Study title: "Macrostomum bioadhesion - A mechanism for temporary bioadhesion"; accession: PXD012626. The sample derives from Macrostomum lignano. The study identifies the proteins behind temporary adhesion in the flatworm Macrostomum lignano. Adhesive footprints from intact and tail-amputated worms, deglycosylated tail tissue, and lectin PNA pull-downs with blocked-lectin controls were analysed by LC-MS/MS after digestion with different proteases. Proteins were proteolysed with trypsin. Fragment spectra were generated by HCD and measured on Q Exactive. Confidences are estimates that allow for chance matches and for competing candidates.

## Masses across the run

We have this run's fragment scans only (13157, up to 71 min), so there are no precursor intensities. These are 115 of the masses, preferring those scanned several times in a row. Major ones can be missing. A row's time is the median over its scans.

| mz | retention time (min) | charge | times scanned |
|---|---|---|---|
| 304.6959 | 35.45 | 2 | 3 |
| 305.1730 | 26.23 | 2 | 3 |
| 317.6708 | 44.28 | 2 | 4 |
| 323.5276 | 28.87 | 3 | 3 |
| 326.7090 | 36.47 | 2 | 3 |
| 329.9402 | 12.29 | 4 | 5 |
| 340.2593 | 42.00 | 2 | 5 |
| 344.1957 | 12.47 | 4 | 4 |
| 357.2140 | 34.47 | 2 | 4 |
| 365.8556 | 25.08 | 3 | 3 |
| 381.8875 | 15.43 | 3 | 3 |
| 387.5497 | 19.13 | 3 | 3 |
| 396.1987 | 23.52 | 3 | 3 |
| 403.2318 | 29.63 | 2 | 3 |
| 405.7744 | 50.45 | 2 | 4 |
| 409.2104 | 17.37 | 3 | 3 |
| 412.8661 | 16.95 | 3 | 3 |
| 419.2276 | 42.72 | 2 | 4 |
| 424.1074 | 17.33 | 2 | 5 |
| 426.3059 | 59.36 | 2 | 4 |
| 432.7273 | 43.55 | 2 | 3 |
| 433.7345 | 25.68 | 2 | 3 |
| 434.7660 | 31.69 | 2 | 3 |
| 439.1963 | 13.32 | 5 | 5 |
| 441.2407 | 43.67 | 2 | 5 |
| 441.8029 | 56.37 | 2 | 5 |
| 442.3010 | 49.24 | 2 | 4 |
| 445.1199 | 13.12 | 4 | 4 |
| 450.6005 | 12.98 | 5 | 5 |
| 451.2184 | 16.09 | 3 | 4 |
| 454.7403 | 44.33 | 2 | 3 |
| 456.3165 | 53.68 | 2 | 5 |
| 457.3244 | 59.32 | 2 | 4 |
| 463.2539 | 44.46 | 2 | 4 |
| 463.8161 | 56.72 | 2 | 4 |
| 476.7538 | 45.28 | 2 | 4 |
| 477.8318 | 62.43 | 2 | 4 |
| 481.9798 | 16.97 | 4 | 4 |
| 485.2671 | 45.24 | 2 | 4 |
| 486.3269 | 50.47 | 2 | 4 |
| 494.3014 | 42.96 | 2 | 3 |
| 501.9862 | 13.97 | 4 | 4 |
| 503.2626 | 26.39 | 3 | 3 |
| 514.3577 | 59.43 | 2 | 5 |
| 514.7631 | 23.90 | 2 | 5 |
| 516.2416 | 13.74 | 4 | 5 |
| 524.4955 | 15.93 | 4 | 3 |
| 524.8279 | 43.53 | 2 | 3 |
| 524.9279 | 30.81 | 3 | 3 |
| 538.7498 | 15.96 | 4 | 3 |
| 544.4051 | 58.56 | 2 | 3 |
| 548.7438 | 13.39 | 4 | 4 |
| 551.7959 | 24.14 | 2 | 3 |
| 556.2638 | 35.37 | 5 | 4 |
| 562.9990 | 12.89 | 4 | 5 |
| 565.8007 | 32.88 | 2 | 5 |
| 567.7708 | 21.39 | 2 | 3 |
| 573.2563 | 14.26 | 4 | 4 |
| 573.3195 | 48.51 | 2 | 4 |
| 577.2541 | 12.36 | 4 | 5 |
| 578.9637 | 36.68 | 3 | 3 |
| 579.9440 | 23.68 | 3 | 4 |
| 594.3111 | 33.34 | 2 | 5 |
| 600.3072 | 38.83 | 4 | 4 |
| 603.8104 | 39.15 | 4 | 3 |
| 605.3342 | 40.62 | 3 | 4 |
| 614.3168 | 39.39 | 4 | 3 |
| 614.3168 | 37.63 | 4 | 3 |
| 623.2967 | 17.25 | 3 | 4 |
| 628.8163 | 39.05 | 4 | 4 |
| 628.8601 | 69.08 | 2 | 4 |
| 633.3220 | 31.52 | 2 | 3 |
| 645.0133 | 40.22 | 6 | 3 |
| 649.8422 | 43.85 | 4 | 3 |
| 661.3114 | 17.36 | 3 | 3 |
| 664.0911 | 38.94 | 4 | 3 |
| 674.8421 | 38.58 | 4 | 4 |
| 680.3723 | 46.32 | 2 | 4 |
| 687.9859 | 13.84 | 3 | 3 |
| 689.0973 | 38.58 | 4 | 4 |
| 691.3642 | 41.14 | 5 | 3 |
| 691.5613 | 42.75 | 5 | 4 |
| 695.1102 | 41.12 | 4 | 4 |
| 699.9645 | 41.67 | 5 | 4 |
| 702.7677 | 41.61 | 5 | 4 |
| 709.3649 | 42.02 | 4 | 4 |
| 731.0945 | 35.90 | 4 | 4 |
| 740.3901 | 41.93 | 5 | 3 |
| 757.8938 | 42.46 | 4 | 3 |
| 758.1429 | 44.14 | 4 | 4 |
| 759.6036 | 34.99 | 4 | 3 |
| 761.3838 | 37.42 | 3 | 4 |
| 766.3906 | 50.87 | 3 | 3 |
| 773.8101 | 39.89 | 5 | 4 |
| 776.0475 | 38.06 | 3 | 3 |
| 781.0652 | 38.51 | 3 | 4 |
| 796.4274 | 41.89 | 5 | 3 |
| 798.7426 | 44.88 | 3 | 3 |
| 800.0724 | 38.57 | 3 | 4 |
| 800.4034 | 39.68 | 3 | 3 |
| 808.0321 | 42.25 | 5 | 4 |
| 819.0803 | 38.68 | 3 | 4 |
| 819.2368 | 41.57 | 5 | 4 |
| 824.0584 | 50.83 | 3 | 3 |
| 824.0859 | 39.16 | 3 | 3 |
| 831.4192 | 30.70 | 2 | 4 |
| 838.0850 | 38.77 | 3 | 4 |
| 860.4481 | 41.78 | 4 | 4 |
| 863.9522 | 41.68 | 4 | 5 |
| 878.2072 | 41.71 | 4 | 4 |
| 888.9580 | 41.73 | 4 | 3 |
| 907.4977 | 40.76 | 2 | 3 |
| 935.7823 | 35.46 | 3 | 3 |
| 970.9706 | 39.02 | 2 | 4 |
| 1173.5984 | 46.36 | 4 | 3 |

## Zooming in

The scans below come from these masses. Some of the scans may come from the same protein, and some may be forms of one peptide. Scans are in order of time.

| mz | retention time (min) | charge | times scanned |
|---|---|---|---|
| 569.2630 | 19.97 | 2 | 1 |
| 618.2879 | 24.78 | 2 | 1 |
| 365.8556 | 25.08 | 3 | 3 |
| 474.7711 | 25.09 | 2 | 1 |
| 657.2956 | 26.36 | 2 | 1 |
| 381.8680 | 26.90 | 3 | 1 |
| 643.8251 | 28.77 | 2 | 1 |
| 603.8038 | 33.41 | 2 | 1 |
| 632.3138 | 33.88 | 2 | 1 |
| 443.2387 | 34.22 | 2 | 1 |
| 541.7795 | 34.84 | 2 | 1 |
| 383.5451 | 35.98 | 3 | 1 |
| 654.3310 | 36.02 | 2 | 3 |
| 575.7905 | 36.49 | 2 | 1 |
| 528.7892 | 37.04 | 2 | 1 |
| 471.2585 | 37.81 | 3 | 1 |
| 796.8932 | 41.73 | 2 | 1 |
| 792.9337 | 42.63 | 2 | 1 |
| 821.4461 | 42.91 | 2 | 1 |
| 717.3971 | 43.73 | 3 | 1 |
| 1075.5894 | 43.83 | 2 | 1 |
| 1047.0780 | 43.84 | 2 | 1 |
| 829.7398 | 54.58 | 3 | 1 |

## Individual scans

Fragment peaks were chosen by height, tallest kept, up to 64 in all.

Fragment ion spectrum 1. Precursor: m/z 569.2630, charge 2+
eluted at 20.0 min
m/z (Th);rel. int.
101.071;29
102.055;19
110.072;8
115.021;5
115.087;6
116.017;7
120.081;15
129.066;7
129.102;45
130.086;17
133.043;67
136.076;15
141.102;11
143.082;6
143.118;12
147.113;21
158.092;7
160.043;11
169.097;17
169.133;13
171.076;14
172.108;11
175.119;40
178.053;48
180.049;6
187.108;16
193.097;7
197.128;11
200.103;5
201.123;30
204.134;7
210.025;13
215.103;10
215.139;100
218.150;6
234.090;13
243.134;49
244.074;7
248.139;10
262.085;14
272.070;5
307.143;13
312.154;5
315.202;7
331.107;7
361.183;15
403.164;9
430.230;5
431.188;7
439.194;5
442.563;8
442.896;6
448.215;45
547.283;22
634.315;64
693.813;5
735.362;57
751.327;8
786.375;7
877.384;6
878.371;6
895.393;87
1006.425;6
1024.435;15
Identified fragments: imm E at 102.06, imm C(cam) at 133.04, y1-NH3 at 158.09, internal SV-H2O at 169.10, y1 at 175.12, internal SV at 187.11, a2 at 215.14, internal C[Carbamidomethyl]T-CO at 234.09, b2 at 243.13, internal C[Carbamidomethyl]T-H2O at 244.07, internal C[Carbamidomethyl]T at 262.09, y3 at 361.18, b3 at 403.16, y4-NH3 at 431.19, y8-H2O(2+) at 439.19, y4 at 448.22, y5 at 547.28, y6 at 634.32, y7 at 735.36, y8-H2O at 877.38, y8-NH3 at 878.37, y8 at 895.39, y9-H2O at 1006.43, y9 at 1024.44
Peptide call: LEC[Carbamidomethyl]TSVSGER (very strong)
From: Vitellogenin domain-containing protein (BOX15_Mlig024341g3, A0A267GF58)

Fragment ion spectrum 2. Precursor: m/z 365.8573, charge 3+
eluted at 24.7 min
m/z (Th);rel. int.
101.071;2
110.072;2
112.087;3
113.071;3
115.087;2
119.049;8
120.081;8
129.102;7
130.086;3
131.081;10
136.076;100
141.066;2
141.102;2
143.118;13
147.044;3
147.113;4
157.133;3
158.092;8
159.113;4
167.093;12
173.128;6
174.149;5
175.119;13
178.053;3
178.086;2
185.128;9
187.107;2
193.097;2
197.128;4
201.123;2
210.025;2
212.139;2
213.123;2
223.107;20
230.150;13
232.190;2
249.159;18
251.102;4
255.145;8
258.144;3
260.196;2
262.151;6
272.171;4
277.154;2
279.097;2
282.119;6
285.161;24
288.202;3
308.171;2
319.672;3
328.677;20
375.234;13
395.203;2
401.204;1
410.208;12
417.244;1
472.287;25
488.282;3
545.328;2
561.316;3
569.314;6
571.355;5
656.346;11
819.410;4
Identified fragments: imm H at 110.07, imm R-NH3 at 112.09, imm Y at 136.08, y1-NH3 at 158.09, internal LS-CO at 173.13, y1 at 175.12, internal LS at 201.12, internal YS-CO at 223.11, a2 at 249.16, internal YS at 251.10, y2 at 262.15, b2 at 277.15, internal SH[Carbamidomethyl] at 282.12, y4(2+) at 285.16, internal H[Carbamidomethyl]L at 308.17, y5-H2O(2+) at 319.67, y5(2+) at 328.68, y3 at 375.23, internal SH[Carbamidomethyl]L at 395.20, y6-H2O(2+) at 401.20, y6(2+) at 410.21, y4 at 569.31, y5 at 656.35, y6 at 819.41
Peptide call: YIYSH[Carbamidomethyl]LSR (strong)
From: Vitellogenin domain-containing protein (BOX15_Mlig024341g3, A0A267GF58)

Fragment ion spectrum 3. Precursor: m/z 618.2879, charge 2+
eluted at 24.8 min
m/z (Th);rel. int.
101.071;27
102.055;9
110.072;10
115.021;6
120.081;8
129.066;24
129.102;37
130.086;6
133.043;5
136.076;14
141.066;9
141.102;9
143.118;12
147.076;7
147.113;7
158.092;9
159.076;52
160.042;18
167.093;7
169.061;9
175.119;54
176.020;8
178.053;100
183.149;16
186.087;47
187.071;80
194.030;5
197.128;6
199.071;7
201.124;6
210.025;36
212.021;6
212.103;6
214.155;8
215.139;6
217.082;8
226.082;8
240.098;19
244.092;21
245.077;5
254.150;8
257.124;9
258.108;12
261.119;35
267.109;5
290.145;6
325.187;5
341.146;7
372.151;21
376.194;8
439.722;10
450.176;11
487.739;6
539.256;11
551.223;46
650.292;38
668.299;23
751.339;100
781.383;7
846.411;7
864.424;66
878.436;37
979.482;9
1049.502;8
Identified fragments: imm Q at 101.07, internal AG at 129.07, imm C(cam) at 133.04, y1-NH3 at 158.09, a2 at 159.08, b2-H2O at 169.06, y1 at 175.12, internal GQ at 186.09, b2 at 187.07, internal LT-H2O at 197.13, internal TV at 201.12, internal LT at 215.14, b3-H2O at 226.08, b3 at 244.09, internal AGQ at 257.12, y2 at 290.15, b4 at 372.15, y3 at 450.18, y8-H2O(2+) at 487.74, y4 at 551.22, y5 at 650.29, y6 at 751.34, y7-H2O at 846.41, y7 at 864.42, y9 at 1049.50
Peptide call: DAGQLTVTC[Carbamidomethyl]DR (very strong)
From: Vitellogenin domain-containing protein (BOX15_Mlig024341g3, A0A267GF58)

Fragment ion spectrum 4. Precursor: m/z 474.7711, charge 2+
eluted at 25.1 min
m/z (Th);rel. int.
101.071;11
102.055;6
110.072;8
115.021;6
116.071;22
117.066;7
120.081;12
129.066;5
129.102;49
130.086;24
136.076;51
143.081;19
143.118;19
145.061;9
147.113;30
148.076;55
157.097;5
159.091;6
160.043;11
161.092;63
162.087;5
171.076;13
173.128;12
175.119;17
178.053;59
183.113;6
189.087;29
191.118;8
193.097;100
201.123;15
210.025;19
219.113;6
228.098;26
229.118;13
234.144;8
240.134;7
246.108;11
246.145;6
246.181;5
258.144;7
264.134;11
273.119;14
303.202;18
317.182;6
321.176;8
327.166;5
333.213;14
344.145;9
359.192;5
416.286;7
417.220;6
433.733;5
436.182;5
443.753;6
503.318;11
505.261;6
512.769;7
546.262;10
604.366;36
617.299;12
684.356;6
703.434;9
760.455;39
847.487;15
Identified fragments: y1-H2O at 129.10, y1-NH3 at 130.09, y1 at 147.11, a2 at 161.09, b2-H2O at 171.08, b2 at 189.09, b3-H2O at 228.10, internal GVT-H2O at 240.13, b3 at 246.11, y2 at 246.18, internal GVT at 258.14, y3 at 303.20, b4-H2O at 327.17, internal TSLG at 359.19, y4 at 416.29, y5 at 503.32, y6 at 604.37, y7 at 703.43, y8 at 760.46, y9 at 847.49
Peptide call: TSGVTSLGVK (very strong)
From: Vitellogenin domain-containing protein (BOX15_Mlig024341g3, A0A267GF58)

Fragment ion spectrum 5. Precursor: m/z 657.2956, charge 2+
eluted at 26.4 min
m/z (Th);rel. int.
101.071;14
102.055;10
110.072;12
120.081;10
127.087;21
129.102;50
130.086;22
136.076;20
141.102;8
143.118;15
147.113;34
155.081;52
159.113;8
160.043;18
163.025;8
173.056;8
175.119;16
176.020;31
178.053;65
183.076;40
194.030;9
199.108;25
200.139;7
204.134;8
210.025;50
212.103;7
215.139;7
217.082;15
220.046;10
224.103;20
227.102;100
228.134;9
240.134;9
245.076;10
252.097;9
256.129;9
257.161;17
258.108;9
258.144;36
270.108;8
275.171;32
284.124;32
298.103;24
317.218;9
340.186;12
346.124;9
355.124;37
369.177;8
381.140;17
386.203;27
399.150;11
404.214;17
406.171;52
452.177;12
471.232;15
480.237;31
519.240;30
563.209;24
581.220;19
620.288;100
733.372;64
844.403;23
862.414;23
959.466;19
Identified fragments: imm Q at 101.07, imm E at 102.06, y1-H2O at 129.10, y1-NH3 at 130.09, y1 at 147.11, a2 at 155.08, internal DG at 173.06, b2 at 183.08, internal PE-CO at 199.11, internal LT at 215.14, internal TD at 217.08, internal PE at 227.10, internal DE at 245.08, y2-H2O at 257.16, internal EQ at 258.11, y2-NH3 at 258.14, a3 at 270.11, y2 at 275.17, internal GPE at 284.12, b3 at 298.10, internal PEL at 340.19, internal TDE at 346.12, b4 at 355.12, y3-H2O at 386.20, internal DGPE at 399.15, y3 at 404.21, b5 at 452.18, y8-H2O(2+) at 471.23, y8(2+) at 480.24, y4 at 519.24, b6-H2O at 563.21, b6 at 581.22, y5 at 620.29, y6 at 733.37, y7-H2O at 844.40, y7 at 862.41, y8 at 959.47
Peptide call: [Gln->pyro-Glu]-QADGPELTDEQK (very strong)
From: Vitellogenin domain-containing protein (BOX15_Mlig024341g3, A0A267GF58)

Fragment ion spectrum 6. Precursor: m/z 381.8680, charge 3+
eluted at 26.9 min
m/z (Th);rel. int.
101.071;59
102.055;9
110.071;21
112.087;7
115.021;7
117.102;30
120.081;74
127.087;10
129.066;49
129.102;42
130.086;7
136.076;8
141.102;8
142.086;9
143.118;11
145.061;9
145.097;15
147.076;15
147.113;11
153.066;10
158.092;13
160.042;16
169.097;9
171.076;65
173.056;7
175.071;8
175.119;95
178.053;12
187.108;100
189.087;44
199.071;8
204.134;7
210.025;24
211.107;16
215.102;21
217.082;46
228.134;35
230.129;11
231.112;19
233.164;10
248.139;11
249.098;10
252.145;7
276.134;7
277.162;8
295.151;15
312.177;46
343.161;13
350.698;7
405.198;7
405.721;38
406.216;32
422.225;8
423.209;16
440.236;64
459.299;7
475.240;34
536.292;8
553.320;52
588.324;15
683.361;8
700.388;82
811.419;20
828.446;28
Identified fragments: imm Q at 101.07, imm H at 110.07, imm R-NH3 at 112.09, imm F at 120.08, y1-NH3 at 158.09, y1 at 175.12, internal DV-CO at 187.11, a2 at 189.09, b2-H2O at 199.07, internal DV at 215.10, b2 at 217.08, internal VQ at 228.13, internal QF-CO at 248.14, internal QF at 276.13, y4(2+) at 277.16, y2-NH3 at 295.15, y2 at 312.18, internal DVQ at 343.16, y5(2+) at 350.70, y6-NH3(2+) at 406.22, y3-H2O at 422.23, y3-NH3 at 423.21, y3 at 440.24, y4-NH3 at 536.29, y4 at 553.32, y5-NH3 at 683.36, y5 at 700.39, y6-NH3 at 811.42, y6 at 828.45
Peptide call: TDVQFLQHR (very strong)
From: Vitellogenin domain-containing protein (BOX15_Mlig024341g3, A0A267GF58)

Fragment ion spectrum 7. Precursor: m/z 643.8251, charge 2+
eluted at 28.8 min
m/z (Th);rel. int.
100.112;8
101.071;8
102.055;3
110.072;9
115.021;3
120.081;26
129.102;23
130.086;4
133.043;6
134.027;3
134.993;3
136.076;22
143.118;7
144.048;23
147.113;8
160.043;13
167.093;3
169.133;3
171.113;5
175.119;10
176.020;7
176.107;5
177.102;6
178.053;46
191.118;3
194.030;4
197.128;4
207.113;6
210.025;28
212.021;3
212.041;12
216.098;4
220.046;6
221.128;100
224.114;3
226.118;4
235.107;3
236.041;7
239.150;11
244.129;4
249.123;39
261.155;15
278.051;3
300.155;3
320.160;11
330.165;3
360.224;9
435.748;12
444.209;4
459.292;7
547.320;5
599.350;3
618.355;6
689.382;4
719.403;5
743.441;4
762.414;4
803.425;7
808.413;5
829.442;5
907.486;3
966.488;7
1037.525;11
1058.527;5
Identified fragments: imm E at 102.06, imm F at 120.08, y1-H2O at 129.10, y1-NH3 at 130.09, imm Y at 136.08, y1 at 147.11, internal AY-CO at 207.11, internal NT at 216.10, a2 at 221.13, internal AY at 235.11, y2-NH3 at 244.13, b2 at 249.12, y2 at 261.16, b3 at 320.16, internal TEV at 330.17, y3 at 360.22, internal NTEV at 444.21, y4 at 459.29, y6 at 689.38, y7 at 803.43, y8 at 966.49, y9 at 1037.53
Peptide call: TFAYNTEVVNK as its M+1 isotope (very strong)
From: Vitellogenin domain-containing protein (BOX15_Mlig024341g3, A0A267GF58)

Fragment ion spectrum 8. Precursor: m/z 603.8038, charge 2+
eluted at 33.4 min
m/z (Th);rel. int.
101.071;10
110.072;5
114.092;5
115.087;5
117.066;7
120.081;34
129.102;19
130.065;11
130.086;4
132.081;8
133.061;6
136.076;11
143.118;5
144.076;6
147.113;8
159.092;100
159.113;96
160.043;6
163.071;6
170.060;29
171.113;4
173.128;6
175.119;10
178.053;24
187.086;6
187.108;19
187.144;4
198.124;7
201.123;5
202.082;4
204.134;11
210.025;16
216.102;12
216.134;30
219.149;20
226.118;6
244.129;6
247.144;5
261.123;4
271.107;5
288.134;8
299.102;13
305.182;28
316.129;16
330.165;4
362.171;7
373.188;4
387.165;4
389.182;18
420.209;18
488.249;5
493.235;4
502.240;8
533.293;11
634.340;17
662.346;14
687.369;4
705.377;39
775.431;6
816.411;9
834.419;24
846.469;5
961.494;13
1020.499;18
Identified fragments: y1-H2O at 129.10, y1-NH3 at 130.09, y1 at 147.11, imm W at 159.09, a2 at 159.11, b2 at 187.11, y2 at 204.13, internal WE-CO at 288.13, y3 at 305.18, internal WE at 316.13, internal TLD at 330.17, b3 at 373.19, internal WEA at 387.17, y4 at 420.21, y5 at 533.29, y6 at 634.34, y7-H2O at 687.37, y7 at 705.38, y8-H2O at 816.41, y8 at 834.42, y9 at 1020.50
Peptide call: SVWEATLDTGK (very strong)
From: Vitellogenin domain-containing protein (BOX15_Mlig024341g3, A0A267GF58)

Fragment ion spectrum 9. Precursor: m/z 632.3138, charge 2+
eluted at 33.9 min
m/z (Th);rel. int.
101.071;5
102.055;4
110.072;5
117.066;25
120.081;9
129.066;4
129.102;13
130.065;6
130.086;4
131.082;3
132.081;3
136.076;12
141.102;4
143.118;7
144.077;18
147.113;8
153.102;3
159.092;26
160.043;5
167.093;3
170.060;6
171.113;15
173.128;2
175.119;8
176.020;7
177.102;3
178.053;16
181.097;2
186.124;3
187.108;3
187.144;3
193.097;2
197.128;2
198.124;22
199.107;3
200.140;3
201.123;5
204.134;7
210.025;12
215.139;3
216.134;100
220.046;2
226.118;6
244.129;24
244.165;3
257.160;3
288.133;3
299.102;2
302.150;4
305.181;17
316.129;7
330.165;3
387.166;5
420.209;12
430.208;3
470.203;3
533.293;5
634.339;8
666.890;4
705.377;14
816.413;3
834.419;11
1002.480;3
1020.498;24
Compared with scan 8, the neutral mass is about 57.02 Da heavier. The peaks in common include that scan's y2, y3, y4, y5, y6, y7, y8 and y9. Moved by the same mass: scan 8's b2 to 244.13, b3 to 430.21.
Identified fragments: imm E at 102.06, a1 at 117.07, y1-H2O at 129.10, y1-NH3 at 130.09, y1 at 147.11, imm W at 159.09, y2-H2O at 186.12, y2-NH3 at 187.11, internal TL-CO at 187.14, internal TL-H2O at 197.13, y2 at 204.13, internal TL at 215.14, a2 at 216.13, b2-H2O at 226.12, b2 at 244.13, internal WE-CO at 288.13, y3 at 305.18, internal WE at 316.13, internal TLD at 330.17, internal WEA at 387.17, y4 at 420.21, b3 at 430.21, y5 at 533.29, y6 at 634.34, y7 at 705.38, y8-H2O at 816.41, y8 at 834.42, y9-H2O at 1002.48, y9 at 1020.50
Peptide call: [Carbamidomethyl]-SVWEATLDTGK (moderate)
From: Vitellogenin domain-containing protein (BOX15_Mlig024341g3, A0A267GF58), if the peptide is right

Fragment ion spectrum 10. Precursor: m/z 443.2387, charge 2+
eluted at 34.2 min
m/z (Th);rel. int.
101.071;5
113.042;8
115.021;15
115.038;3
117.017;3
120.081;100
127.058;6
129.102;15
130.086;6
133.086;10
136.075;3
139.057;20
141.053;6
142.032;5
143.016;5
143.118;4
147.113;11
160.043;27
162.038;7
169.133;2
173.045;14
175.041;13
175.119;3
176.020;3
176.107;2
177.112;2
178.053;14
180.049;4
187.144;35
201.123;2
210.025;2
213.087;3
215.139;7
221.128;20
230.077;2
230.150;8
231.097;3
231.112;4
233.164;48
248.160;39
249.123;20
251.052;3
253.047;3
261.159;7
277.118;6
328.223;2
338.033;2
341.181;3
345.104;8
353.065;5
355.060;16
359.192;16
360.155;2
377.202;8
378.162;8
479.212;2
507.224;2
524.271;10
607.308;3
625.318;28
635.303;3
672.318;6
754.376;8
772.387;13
Identified fragments: imm F at 120.08, y1-H2O at 129.10, y1-NH3 at 130.09, y1 at 147.11, internal ET-H2O at 213.09, internal FT-CO at 221.13, y2-H2O at 230.15, internal ET at 231.10, internal FT-H2O at 231.11, a2 at 233.16, y2 at 248.16, internal FT at 249.12, b2 at 261.16, internal FE at 277.12, y3-H2O at 359.19, y3 at 377.20, internal TFET at 479.21, y4 at 524.27, y5-H2O at 607.31, y5 at 625.32, y6-H2O at 754.38, y6 at 772.39
Peptide call: LFTFETK (very strong)
From: Vitellogenin domain-containing protein (BOX15_Mlig024341g3, A0A267GF58)

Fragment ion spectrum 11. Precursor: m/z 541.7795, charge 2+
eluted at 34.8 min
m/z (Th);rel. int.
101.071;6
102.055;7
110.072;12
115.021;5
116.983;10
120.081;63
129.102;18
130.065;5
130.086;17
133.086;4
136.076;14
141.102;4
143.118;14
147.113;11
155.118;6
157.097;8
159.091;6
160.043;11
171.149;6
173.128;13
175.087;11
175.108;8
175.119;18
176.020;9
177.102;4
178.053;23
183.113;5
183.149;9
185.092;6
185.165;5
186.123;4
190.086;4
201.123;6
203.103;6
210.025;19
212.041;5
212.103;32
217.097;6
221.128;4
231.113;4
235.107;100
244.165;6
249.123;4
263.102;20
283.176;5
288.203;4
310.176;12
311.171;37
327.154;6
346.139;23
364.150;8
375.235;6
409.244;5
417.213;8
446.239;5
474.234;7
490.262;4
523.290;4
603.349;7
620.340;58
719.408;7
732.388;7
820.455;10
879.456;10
Identified fragments: imm F at 120.08, y1-H2O at 129.10, y1-NH3 at 130.09, imm Y at 136.08, y1 at 147.11, internal TV-CO at 173.13, internal TV-H2O at 183.11, internal TV at 201.12, internal PN at 212.10, internal FT-CO at 221.13, internal FT-H2O at 231.11, a2 at 235.11, internal FT at 249.12, b2 at 263.10, y2 at 310.18, internal VPN at 311.17, b3-H2O at 346.14, b3 at 364.15, y3 at 409.24, internal PNVY at 474.23, y4 at 523.29, y5 at 620.34, y6 at 719.41, y7 at 820.46
Peptide call: DFTVPNVYK (very strong)
From: Vitellogenin domain-containing protein (BOX15_Mlig024341g3, A0A267GF58)

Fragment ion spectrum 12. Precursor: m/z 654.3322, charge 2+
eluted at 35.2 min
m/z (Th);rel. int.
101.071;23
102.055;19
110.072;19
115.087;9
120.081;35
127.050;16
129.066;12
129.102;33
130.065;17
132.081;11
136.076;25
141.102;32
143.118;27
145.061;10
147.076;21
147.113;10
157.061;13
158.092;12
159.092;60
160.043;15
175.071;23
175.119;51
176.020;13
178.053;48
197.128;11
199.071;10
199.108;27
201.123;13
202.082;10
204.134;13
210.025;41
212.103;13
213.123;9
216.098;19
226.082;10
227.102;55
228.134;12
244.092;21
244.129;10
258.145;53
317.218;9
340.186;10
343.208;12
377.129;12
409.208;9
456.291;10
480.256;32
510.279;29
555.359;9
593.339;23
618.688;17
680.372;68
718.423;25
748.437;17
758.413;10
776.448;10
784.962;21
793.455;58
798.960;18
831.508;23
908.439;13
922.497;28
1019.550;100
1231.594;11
Identified fragments: imm E at 102.06, imm F at 120.08, a2 at 147.08, b2-H2O at 157.06, y1-NH3 at 158.09, b2 at 175.07, y1 at 175.12, internal PEL at 340.19, y4 at 480.26, y9(2+) at 510.28, y5 at 593.34, y6 at 680.37, y7 at 793.46, y8 at 922.50, y9 at 1019.55
Peptide call: SSNPELSISFAR (very strong)
From: Vitellogenin domain-containing protein (BOX15_Mlig024341g3, A0A267GF58)

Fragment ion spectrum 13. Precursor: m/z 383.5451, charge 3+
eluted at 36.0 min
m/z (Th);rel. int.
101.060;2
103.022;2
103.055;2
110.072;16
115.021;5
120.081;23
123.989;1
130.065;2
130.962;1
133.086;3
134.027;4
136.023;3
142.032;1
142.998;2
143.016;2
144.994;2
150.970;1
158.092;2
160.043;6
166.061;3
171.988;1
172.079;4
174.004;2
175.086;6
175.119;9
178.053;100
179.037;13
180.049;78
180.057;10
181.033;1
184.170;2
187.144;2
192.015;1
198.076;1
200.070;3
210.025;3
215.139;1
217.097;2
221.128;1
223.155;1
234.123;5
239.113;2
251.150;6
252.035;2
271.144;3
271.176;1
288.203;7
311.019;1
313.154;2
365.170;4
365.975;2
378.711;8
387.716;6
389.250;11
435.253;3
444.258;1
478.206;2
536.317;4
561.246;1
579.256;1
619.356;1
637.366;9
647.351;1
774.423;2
Identified fragments: imm H at 110.07, imm F at 120.08, y1-NH3 at 158.09, y1 at 175.12, a2 at 234.12, y2-NH3 at 271.18, y2 at 288.20, y6-H2O(2+) at 378.71, y6(2+) at 387.72, y3 at 389.25, y7-H2O(2+) at 435.25, y7(2+) at 444.26, y4 at 536.32, y5-H2O at 619.36, y5 at 637.37, y6 at 774.42
Peptide call: NFLHTFTIR (very strong)
From: Vitellogenin domain-containing protein (BOX15_Mlig024341g3, A0A267GF58)

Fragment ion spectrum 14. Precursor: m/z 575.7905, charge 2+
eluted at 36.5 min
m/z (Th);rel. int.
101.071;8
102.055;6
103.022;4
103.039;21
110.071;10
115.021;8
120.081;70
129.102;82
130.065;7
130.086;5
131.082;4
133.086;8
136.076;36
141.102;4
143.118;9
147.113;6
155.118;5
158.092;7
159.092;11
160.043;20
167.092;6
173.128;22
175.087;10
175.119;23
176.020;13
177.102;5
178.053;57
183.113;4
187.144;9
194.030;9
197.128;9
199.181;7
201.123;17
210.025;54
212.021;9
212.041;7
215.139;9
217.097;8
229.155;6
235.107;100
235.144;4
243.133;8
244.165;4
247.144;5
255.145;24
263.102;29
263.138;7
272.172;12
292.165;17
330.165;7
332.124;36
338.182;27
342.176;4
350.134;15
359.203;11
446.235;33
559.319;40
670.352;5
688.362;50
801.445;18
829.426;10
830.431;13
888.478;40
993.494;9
Identified fragments: imm E at 102.06, imm F at 120.08, y1-NH3 at 158.09, internal SL-CO at 173.13, y1 at 175.12, internal SL-H2O at 183.11, internal SL at 201.12, internal LE-CO at 215.14, a2 at 235.11, internal LE at 243.13, y2-NH3 at 255.15, b2 at 263.10, y2 at 272.17, internal SLE at 330.17, b3-H2O at 332.12, y3-NH3 at 342.18, b3 at 350.13, y3 at 359.20, y4 at 446.24, y5 at 559.32, y6-H2O at 670.35, y6 at 688.36, y7 at 801.45, y8 at 888.48
Peptide call: DFSLEISSPR (very strong)
From: Vitellogenin domain-containing protein (BOX15_Mlig024341g3, A0A267GF58)

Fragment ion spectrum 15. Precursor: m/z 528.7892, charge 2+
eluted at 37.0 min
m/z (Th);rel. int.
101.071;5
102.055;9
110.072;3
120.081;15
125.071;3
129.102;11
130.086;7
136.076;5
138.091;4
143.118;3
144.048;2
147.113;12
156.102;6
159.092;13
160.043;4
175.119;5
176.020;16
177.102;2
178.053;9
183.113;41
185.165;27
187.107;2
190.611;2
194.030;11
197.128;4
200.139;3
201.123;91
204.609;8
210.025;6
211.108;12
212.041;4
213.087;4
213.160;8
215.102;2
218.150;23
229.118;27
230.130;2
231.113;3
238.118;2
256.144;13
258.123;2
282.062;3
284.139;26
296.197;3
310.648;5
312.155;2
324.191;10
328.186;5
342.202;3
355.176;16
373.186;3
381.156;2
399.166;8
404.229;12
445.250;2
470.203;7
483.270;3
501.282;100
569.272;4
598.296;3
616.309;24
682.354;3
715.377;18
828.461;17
Identified fragments: a1 at 102.06, y1-H2O at 129.10, y1-NH3 at 130.09, y1 at 147.11, imm W at 159.09, internal VL-CO at 185.17, internal VD-CO at 187.11, y2-H2O at 200.14, a2 at 201.12, b2-H2O at 211.11, internal DP at 213.09, internal VL at 213.16, internal VD at 215.10, y2 at 218.15, b2 at 229.12, internal WA-CO at 230.13, internal PW-CO at 256.14, internal WA at 258.12, internal PW at 284.14, internal VDP at 312.16, b3-H2O at 324.19, internal LVD at 328.19, b3 at 342.20, internal PWA at 355.18, internal DPW at 399.17, y3 at 404.23, internal DPWA at 470.20, y4-H2O at 483.27, y4 at 501.28, y5-H2O at 598.30, y5 at 616.31, y6 at 715.38, y7 at 828.46
Peptide call: EVLVDPWAK (very strong)
From: Vitellogenin domain-containing protein (BOX15_Mlig024341g3, A0A267GF58)

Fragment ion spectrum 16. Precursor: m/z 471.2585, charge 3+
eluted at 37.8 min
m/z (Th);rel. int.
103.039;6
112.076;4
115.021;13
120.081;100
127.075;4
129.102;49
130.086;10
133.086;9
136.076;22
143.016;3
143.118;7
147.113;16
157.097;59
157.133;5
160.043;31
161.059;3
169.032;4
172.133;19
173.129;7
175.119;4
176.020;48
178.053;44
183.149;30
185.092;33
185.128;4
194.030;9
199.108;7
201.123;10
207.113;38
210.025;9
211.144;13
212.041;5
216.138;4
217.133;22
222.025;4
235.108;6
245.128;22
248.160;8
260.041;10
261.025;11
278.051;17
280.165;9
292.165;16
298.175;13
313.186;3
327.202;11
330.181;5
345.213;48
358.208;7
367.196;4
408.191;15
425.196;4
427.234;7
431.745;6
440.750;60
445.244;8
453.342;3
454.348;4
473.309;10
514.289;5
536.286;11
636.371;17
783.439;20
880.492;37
Identified fragments: imm F at 120.08, y1-H2O at 129.10, y1-NH3 at 130.09, imm Y at 136.08, y1 at 147.11, a2 at 157.10, internal LS-CO at 173.13, internal PL-CO at 183.15, b2 at 185.09, internal PT at 199.11, internal LS at 201.12, internal SF-CO at 207.11, internal PL at 211.14, internal FP-CO at 217.13, internal SF at 235.11, internal FP at 245.13, y2 at 248.16, b3-H2O at 280.17, internal YK at 292.17, b3 at 298.18, y3-H2O at 327.20, y3 at 345.21, b4-H2O at 367.20, internal PFY at 408.19, y7-H2O(2+) at 431.75, y7(2+) at 440.75, internal PLSF at 445.24, y4 at 473.31, y8(2+) at 514.29, internal PFYK at 536.29, y5 at 636.37, y6 at 783.44, y7 at 880.49
Peptide call: SPLSFPFYKPTK (very strong)
From: Vitellogenin domain-containing protein (BOX15_Mlig024341g3, A0A267GF58)

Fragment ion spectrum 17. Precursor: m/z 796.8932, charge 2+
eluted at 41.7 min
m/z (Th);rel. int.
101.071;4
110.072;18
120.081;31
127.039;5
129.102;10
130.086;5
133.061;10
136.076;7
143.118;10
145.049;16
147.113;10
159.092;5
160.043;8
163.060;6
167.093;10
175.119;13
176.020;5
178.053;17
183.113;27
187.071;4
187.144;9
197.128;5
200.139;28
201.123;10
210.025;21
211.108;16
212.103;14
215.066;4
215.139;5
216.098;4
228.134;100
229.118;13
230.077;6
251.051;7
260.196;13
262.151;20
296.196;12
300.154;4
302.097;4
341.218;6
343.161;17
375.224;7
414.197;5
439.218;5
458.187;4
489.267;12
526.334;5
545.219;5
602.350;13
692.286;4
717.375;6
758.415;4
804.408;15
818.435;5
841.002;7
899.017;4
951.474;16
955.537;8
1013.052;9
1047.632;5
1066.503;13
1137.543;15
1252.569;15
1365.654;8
Identified fragments: imm F at 120.08, y1-H2O at 129.10, y1-NH3 at 130.09, y1 at 147.11, internal DA at 187.07, a2 at 200.14, internal LD-CO at 201.12, b2-NH3 at 211.11, b2 at 228.13, internal LD at 229.12, internal ND at 230.08, y2 at 260.20, internal LDA at 300.15, internal DAD at 302.10, b3 at 341.22, internal NLD at 343.16, y3 at 375.22, internal NLDA at 414.20, b4-NH3 at 439.22, internal DLND at 458.19, y4 at 489.27, y5 at 602.35, y6 at 717.38, y7 at 804.41, y8 at 951.47, y9 at 1066.50, y10 at 1137.54, y11 at 1252.57, y12 at 1365.65
Peptide call: LNLDADFSDLNDIK (very strong)
From: Vitellogenin domain-containing protein (BOX15_Mlig024341g3, A0A267GF58)

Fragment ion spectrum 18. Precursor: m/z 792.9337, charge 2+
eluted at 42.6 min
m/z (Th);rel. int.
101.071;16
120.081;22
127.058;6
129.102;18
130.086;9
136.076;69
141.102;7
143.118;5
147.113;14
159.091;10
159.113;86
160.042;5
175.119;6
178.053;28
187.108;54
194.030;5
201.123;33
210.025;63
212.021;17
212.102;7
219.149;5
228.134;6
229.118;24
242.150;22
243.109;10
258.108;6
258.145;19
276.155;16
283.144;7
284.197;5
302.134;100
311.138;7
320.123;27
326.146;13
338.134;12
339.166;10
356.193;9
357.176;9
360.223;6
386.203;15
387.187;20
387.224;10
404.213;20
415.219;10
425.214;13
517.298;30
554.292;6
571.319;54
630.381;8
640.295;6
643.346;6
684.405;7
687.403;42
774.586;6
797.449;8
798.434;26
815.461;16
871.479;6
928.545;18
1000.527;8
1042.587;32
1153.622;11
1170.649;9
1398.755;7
Identified fragments: imm Q at 101.07, y1-H2O at 129.10, y1-NH3 at 130.09, y1 at 147.11, a2 at 159.11, b2 at 187.11, internal DL-CO at 201.12, internal NL at 228.13, internal DL at 229.12, internal LQ at 242.15, internal QN at 243.11, internal QE at 258.11, y2-H2O at 258.15, y2 at 276.16, internal GLL at 284.20, b3 at 302.13, internal LQN at 356.19, internal DLQ at 357.18, y3-H2O at 386.20, y3-NH3 at 387.19, a4 at 387.22, y3 at 404.21, b4 at 415.22, y4 at 517.30, y5 at 630.38, b6-NH3 at 640.30, y6 at 687.40, y7-H2O at 797.45, y7-NH3 at 798.43, y7 at 815.46, y8 at 928.55, y9 at 1042.59, y10-NH3 at 1153.62, y10 at 1170.65, y12 at 1398.76
Peptide call: SVDLQNLQGLLQEK (very strong)
From: Vitellogenin domain-containing protein (BOX15_Mlig024341g3, A0A267GF58)

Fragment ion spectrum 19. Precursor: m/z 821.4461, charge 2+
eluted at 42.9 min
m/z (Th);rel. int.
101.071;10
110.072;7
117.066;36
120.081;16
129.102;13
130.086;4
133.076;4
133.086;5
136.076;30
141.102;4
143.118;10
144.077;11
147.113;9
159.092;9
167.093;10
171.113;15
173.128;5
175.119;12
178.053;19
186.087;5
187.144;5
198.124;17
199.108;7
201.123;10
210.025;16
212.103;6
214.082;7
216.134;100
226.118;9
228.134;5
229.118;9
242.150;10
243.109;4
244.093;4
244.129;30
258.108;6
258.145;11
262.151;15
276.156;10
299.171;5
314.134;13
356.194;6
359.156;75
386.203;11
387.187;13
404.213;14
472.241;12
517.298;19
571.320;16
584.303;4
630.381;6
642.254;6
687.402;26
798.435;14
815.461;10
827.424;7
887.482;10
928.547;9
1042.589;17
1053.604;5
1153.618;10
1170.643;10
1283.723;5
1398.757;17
Compared with scan 18, the neutral mass is about 57.02 Da heavier. Shared peaks include scan 18's y4, y5, y6, y7, y8, y9, y10 and y12. Shifted by that mass: scan 18's b2 to 244.13, b3 to 359.16, b4 to 472.24.
Identified fragments: imm Q at 101.07, a1 at 117.07, y1-H2O at 129.10, y1-NH3 at 130.09, internal GL-CO at 143.12, y1 at 147.11, internal GL at 171.11, internal QG at 186.09, internal DL-CO at 201.12, a2 at 216.13, b2-H2O at 226.12, internal NL at 228.13, internal DL at 229.12, internal LQ at 242.15, internal QN at 243.11, b2 at 244.13, internal QE at 258.11, y2-H2O at 258.15, y2 at 276.16, internal LQG at 299.17, internal LQN at 356.19, b3 at 359.16, y3-H2O at 386.20, y3-NH3 at 387.19, y3 at 404.21, b4 at 472.24, y4 at 517.30, y5 at 630.38, y6 at 687.40, y7-NH3 at 798.44, y7 at 815.46, b7 at 827.42, y8 at 928.55, y9 at 1042.59, y10-NH3 at 1153.62, y10 at 1170.64, y11 at 1283.72, y12 at 1398.76
Peptide call: [Carbamidomethyl]-SVDLQNLQGLLQEK (moderate)
From: Vitellogenin domain-containing protein (BOX15_Mlig024341g3, A0A267GF58), if the peptide is right

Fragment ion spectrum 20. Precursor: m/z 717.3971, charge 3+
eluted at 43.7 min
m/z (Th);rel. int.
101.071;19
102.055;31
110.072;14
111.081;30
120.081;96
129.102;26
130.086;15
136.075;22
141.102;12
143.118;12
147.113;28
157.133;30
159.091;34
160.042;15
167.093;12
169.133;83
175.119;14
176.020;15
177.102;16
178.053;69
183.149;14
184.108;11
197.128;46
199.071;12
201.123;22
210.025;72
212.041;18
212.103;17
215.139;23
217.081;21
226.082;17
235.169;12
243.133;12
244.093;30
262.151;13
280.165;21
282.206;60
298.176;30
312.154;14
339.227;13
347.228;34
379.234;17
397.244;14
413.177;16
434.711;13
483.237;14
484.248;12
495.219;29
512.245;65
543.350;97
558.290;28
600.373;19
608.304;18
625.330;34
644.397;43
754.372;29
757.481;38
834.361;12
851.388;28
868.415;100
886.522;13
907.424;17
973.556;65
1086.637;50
Identified fragments: none
Peptide call: none found

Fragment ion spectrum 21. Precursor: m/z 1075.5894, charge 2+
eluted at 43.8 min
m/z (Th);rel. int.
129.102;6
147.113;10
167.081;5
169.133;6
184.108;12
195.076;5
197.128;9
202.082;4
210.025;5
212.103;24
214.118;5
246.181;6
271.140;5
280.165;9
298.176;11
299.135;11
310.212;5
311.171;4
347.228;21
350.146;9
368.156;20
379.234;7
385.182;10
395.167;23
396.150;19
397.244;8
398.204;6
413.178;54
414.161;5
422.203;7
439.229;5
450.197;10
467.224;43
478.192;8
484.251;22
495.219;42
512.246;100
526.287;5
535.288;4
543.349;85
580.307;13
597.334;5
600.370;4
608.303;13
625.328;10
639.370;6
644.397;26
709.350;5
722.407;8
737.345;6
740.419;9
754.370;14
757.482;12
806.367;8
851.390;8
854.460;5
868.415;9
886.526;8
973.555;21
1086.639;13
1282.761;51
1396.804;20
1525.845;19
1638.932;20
Identified fragments: y1-H2O at 129.10, y1 at 147.11, internal PV-CO at 169.13, a2 at 184.11, internal PV at 197.13, internal SN at 202.08, b2 at 212.10, internal NV at 214.12, y2 at 246.18, a3 at 271.14, internal TPV-H2O at 280.17, internal TPV at 298.18, b3 at 299.14, internal PVL at 310.21, internal NPV at 311.17, y3 at 347.23, a4 at 385.18, b4-H2O at 395.17, b4-NH3 at 396.15, internal PVLS at 397.24, internal PSNV at 398.20, b4 at 413.18, a5 at 484.25, b5-NH3 at 495.22, b5 at 512.25, internal PVLSE at 526.29, y5 at 543.35, a6 at 597.33, b6-NH3 at 608.30, b6 at 625.33, internal PVLSEL at 639.37, y6 at 644.40, b7-NH3 at 737.35, b7 at 754.37, y7 at 757.48, b8-NH3 at 851.39, b8 at 868.42, y8 at 886.53, y9 at 973.56, y10 at 1086.64, y12 at 1282.76, y13 at 1396.80, y14 at 1525.85, y15 at 1638.93
Peptide call: [Carbamidomethyl]-GPSNVIENPVLSELTPVTVK (weak)
From: Vitellogenin domain-containing protein (BOX15_Mlig024341g3, A0A267GF58), if the peptide is right

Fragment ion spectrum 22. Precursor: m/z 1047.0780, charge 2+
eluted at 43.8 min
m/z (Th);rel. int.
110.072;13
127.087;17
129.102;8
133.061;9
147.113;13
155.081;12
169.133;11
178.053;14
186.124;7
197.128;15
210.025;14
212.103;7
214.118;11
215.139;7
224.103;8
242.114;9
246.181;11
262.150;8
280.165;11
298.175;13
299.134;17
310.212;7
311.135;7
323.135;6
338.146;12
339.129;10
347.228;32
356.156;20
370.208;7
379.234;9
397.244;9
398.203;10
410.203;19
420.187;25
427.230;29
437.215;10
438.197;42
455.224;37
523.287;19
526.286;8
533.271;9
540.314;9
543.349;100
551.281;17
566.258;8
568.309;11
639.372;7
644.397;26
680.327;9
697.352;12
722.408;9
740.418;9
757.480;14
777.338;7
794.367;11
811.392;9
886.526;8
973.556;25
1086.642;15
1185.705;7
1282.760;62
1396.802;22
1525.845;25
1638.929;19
Identified fragments: a2 at 127.09, y1-H2O at 129.10, y1 at 147.11, b2 at 155.08, internal PV-CO at 169.13, internal PV at 197.13, internal NP at 212.10, a3 at 214.12, internal LT at 215.14, b3-H2O at 224.10, b3 at 242.11, y2 at 246.18, internal TPV-H2O at 280.17, internal TPV at 298.18, internal PSN at 299.13, internal PVL at 310.21, b4-H2O at 338.15, b4-NH3 at 339.13, y3 at 347.23, b4 at 356.16, internal PVLS at 397.24, internal PSNV at 398.20, a5 at 427.23, b5-H2O at 437.22, b5-NH3 at 438.20, b5 at 455.22, internal PVLSE at 526.29, a6 at 540.31, y5 at 543.35, b6-NH3 at 551.28, b6 at 568.31, internal PVLSEL at 639.37, y6 at 644.40, b7-NH3 at 680.33, b7 at 697.35, y7 at 757.48, b8-NH3 at 794.37, b8 at 811.39, y8 at 886.53, y9 at 973.56, y10 at 1086.64, y11 at 1185.71, y12 at 1282.76, y13 at 1396.80, y14 at 1525.85, y15 at 1638.93
Peptide call: GPSNVIENPVLSELTPVTVK (very strong)
From: Vitellogenin domain-containing protein (BOX15_Mlig024341g3, A0A267GF58)

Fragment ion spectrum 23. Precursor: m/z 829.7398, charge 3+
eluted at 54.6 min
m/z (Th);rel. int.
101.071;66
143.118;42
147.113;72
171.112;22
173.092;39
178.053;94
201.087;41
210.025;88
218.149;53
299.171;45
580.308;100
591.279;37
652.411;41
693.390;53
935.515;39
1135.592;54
Identified fragments: imm Q at 101.07, a2 at 143.12, y1 at 147.11, b2 at 171.11, internal TA at 173.09, internal AE at 201.09, y2 at 218.15, b3 at 299.17, y5 at 580.31, b5 at 591.28, y6 at 693.39, y8 at 935.52, y10 at 1135.59
Peptide call: VAQEYSTC[Carbamidomethyl]IQTAAEELISQFAK (strong)
From: Vitellogenin domain-containing protein (BOX15_Mlig024341g3, A0A267GF58)

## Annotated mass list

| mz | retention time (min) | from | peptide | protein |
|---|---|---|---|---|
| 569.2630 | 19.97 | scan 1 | LEC[Carbamidomethyl]TSVSGER | Vitellogenin domain-containing protein (A0A267GF58) |
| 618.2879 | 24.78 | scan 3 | DAGQLTVTC[Carbamidomethyl]DR | Vitellogenin domain-containing protein (A0A267GF58) |
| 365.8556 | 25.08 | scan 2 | YIYSH[Carbamidomethyl]LSR | Vitellogenin domain-containing protein (A0A267GF58) |
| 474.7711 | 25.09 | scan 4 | TSGVTSLGVK | Vitellogenin domain-containing protein (A0A267GF58) |
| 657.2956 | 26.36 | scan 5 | [Gln->pyro-Glu]-QADGPELTDEQK | Vitellogenin domain-containing protein (A0A267GF58) |
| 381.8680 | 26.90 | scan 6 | TDVQFLQHR | Vitellogenin domain-containing protein (A0A267GF58) |
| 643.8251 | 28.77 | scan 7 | TFAYNTEVVNK as its M+1 isotope | Vitellogenin domain-containing protein (A0A267GF58) |
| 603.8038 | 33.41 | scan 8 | SVWEATLDTGK | Vitellogenin domain-containing protein (A0A267GF58) |
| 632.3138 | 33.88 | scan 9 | [Carbamidomethyl]-SVWEATLDTGK (uncertain) | Vitellogenin domain-containing protein (A0A267GF58), if the peptide is right |
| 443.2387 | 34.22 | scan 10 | LFTFETK | Vitellogenin domain-containing protein (A0A267GF58) |
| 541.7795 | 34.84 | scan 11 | DFTVPNVYK | Vitellogenin domain-containing protein (A0A267GF58) |
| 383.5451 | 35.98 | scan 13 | NFLHTFTIR | Vitellogenin domain-containing protein (A0A267GF58) |
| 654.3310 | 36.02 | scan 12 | SSNPELSISFAR | Vitellogenin domain-containing protein (A0A267GF58) |
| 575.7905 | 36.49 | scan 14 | DFSLEISSPR | Vitellogenin domain-containing protein (A0A267GF58) |
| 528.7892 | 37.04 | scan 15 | EVLVDPWAK | Vitellogenin domain-containing protein (A0A267GF58) |
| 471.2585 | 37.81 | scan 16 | SPLSFPFYKPTK | Vitellogenin domain-containing protein (A0A267GF58) |
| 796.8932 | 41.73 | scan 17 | LNLDADFSDLNDIK | Vitellogenin domain-containing protein (A0A267GF58) |
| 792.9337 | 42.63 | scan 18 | SVDLQNLQGLLQEK | Vitellogenin domain-containing protein (A0A267GF58) |
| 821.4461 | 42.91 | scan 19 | [Carbamidomethyl]-SVDLQNLQGLLQEK (uncertain) | Vitellogenin domain-containing protein (A0A267GF58), if the peptide is right |
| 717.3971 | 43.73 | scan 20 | no label | - |
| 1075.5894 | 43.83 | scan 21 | [Carbamidomethyl]-GPSNVIENPVLSELTPVTVK (only a guess) | Vitellogenin domain-containing protein (A0A267GF58), if the peptide is right |
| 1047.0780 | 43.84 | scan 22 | GPSNVIENPVLSELTPVTVK | Vitellogenin domain-containing protein (A0A267GF58) |
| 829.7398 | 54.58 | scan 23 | VAQEYSTC[Carbamidomethyl]IQTAAEELISQFAK | Vitellogenin domain-containing protein (A0A267GF58) |

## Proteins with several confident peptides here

- Scans 1, 2, 3, 4, 5, 6, 7, 8, 10, 11, 12, 13, 14, 15, 16, 17, 18, 22 and 23: 19 peptides of Vitellogenin domain-containing protein (BOX15_Mlig024341g3, A0A267GF58). These scans cover residues 667-674, 796-807, 848-861, 951-974, 993-1021, 1246-1255, 1259-1269, 1273-1281, 1681-1687, 1691-1702, 2685-2694, 2734-2742, 2962-2972, 2975-2985, 2992-3003, 3083-3091 and 3285-3306 of its 3662 residues. Scans 9, 19 and 21 may belong here too.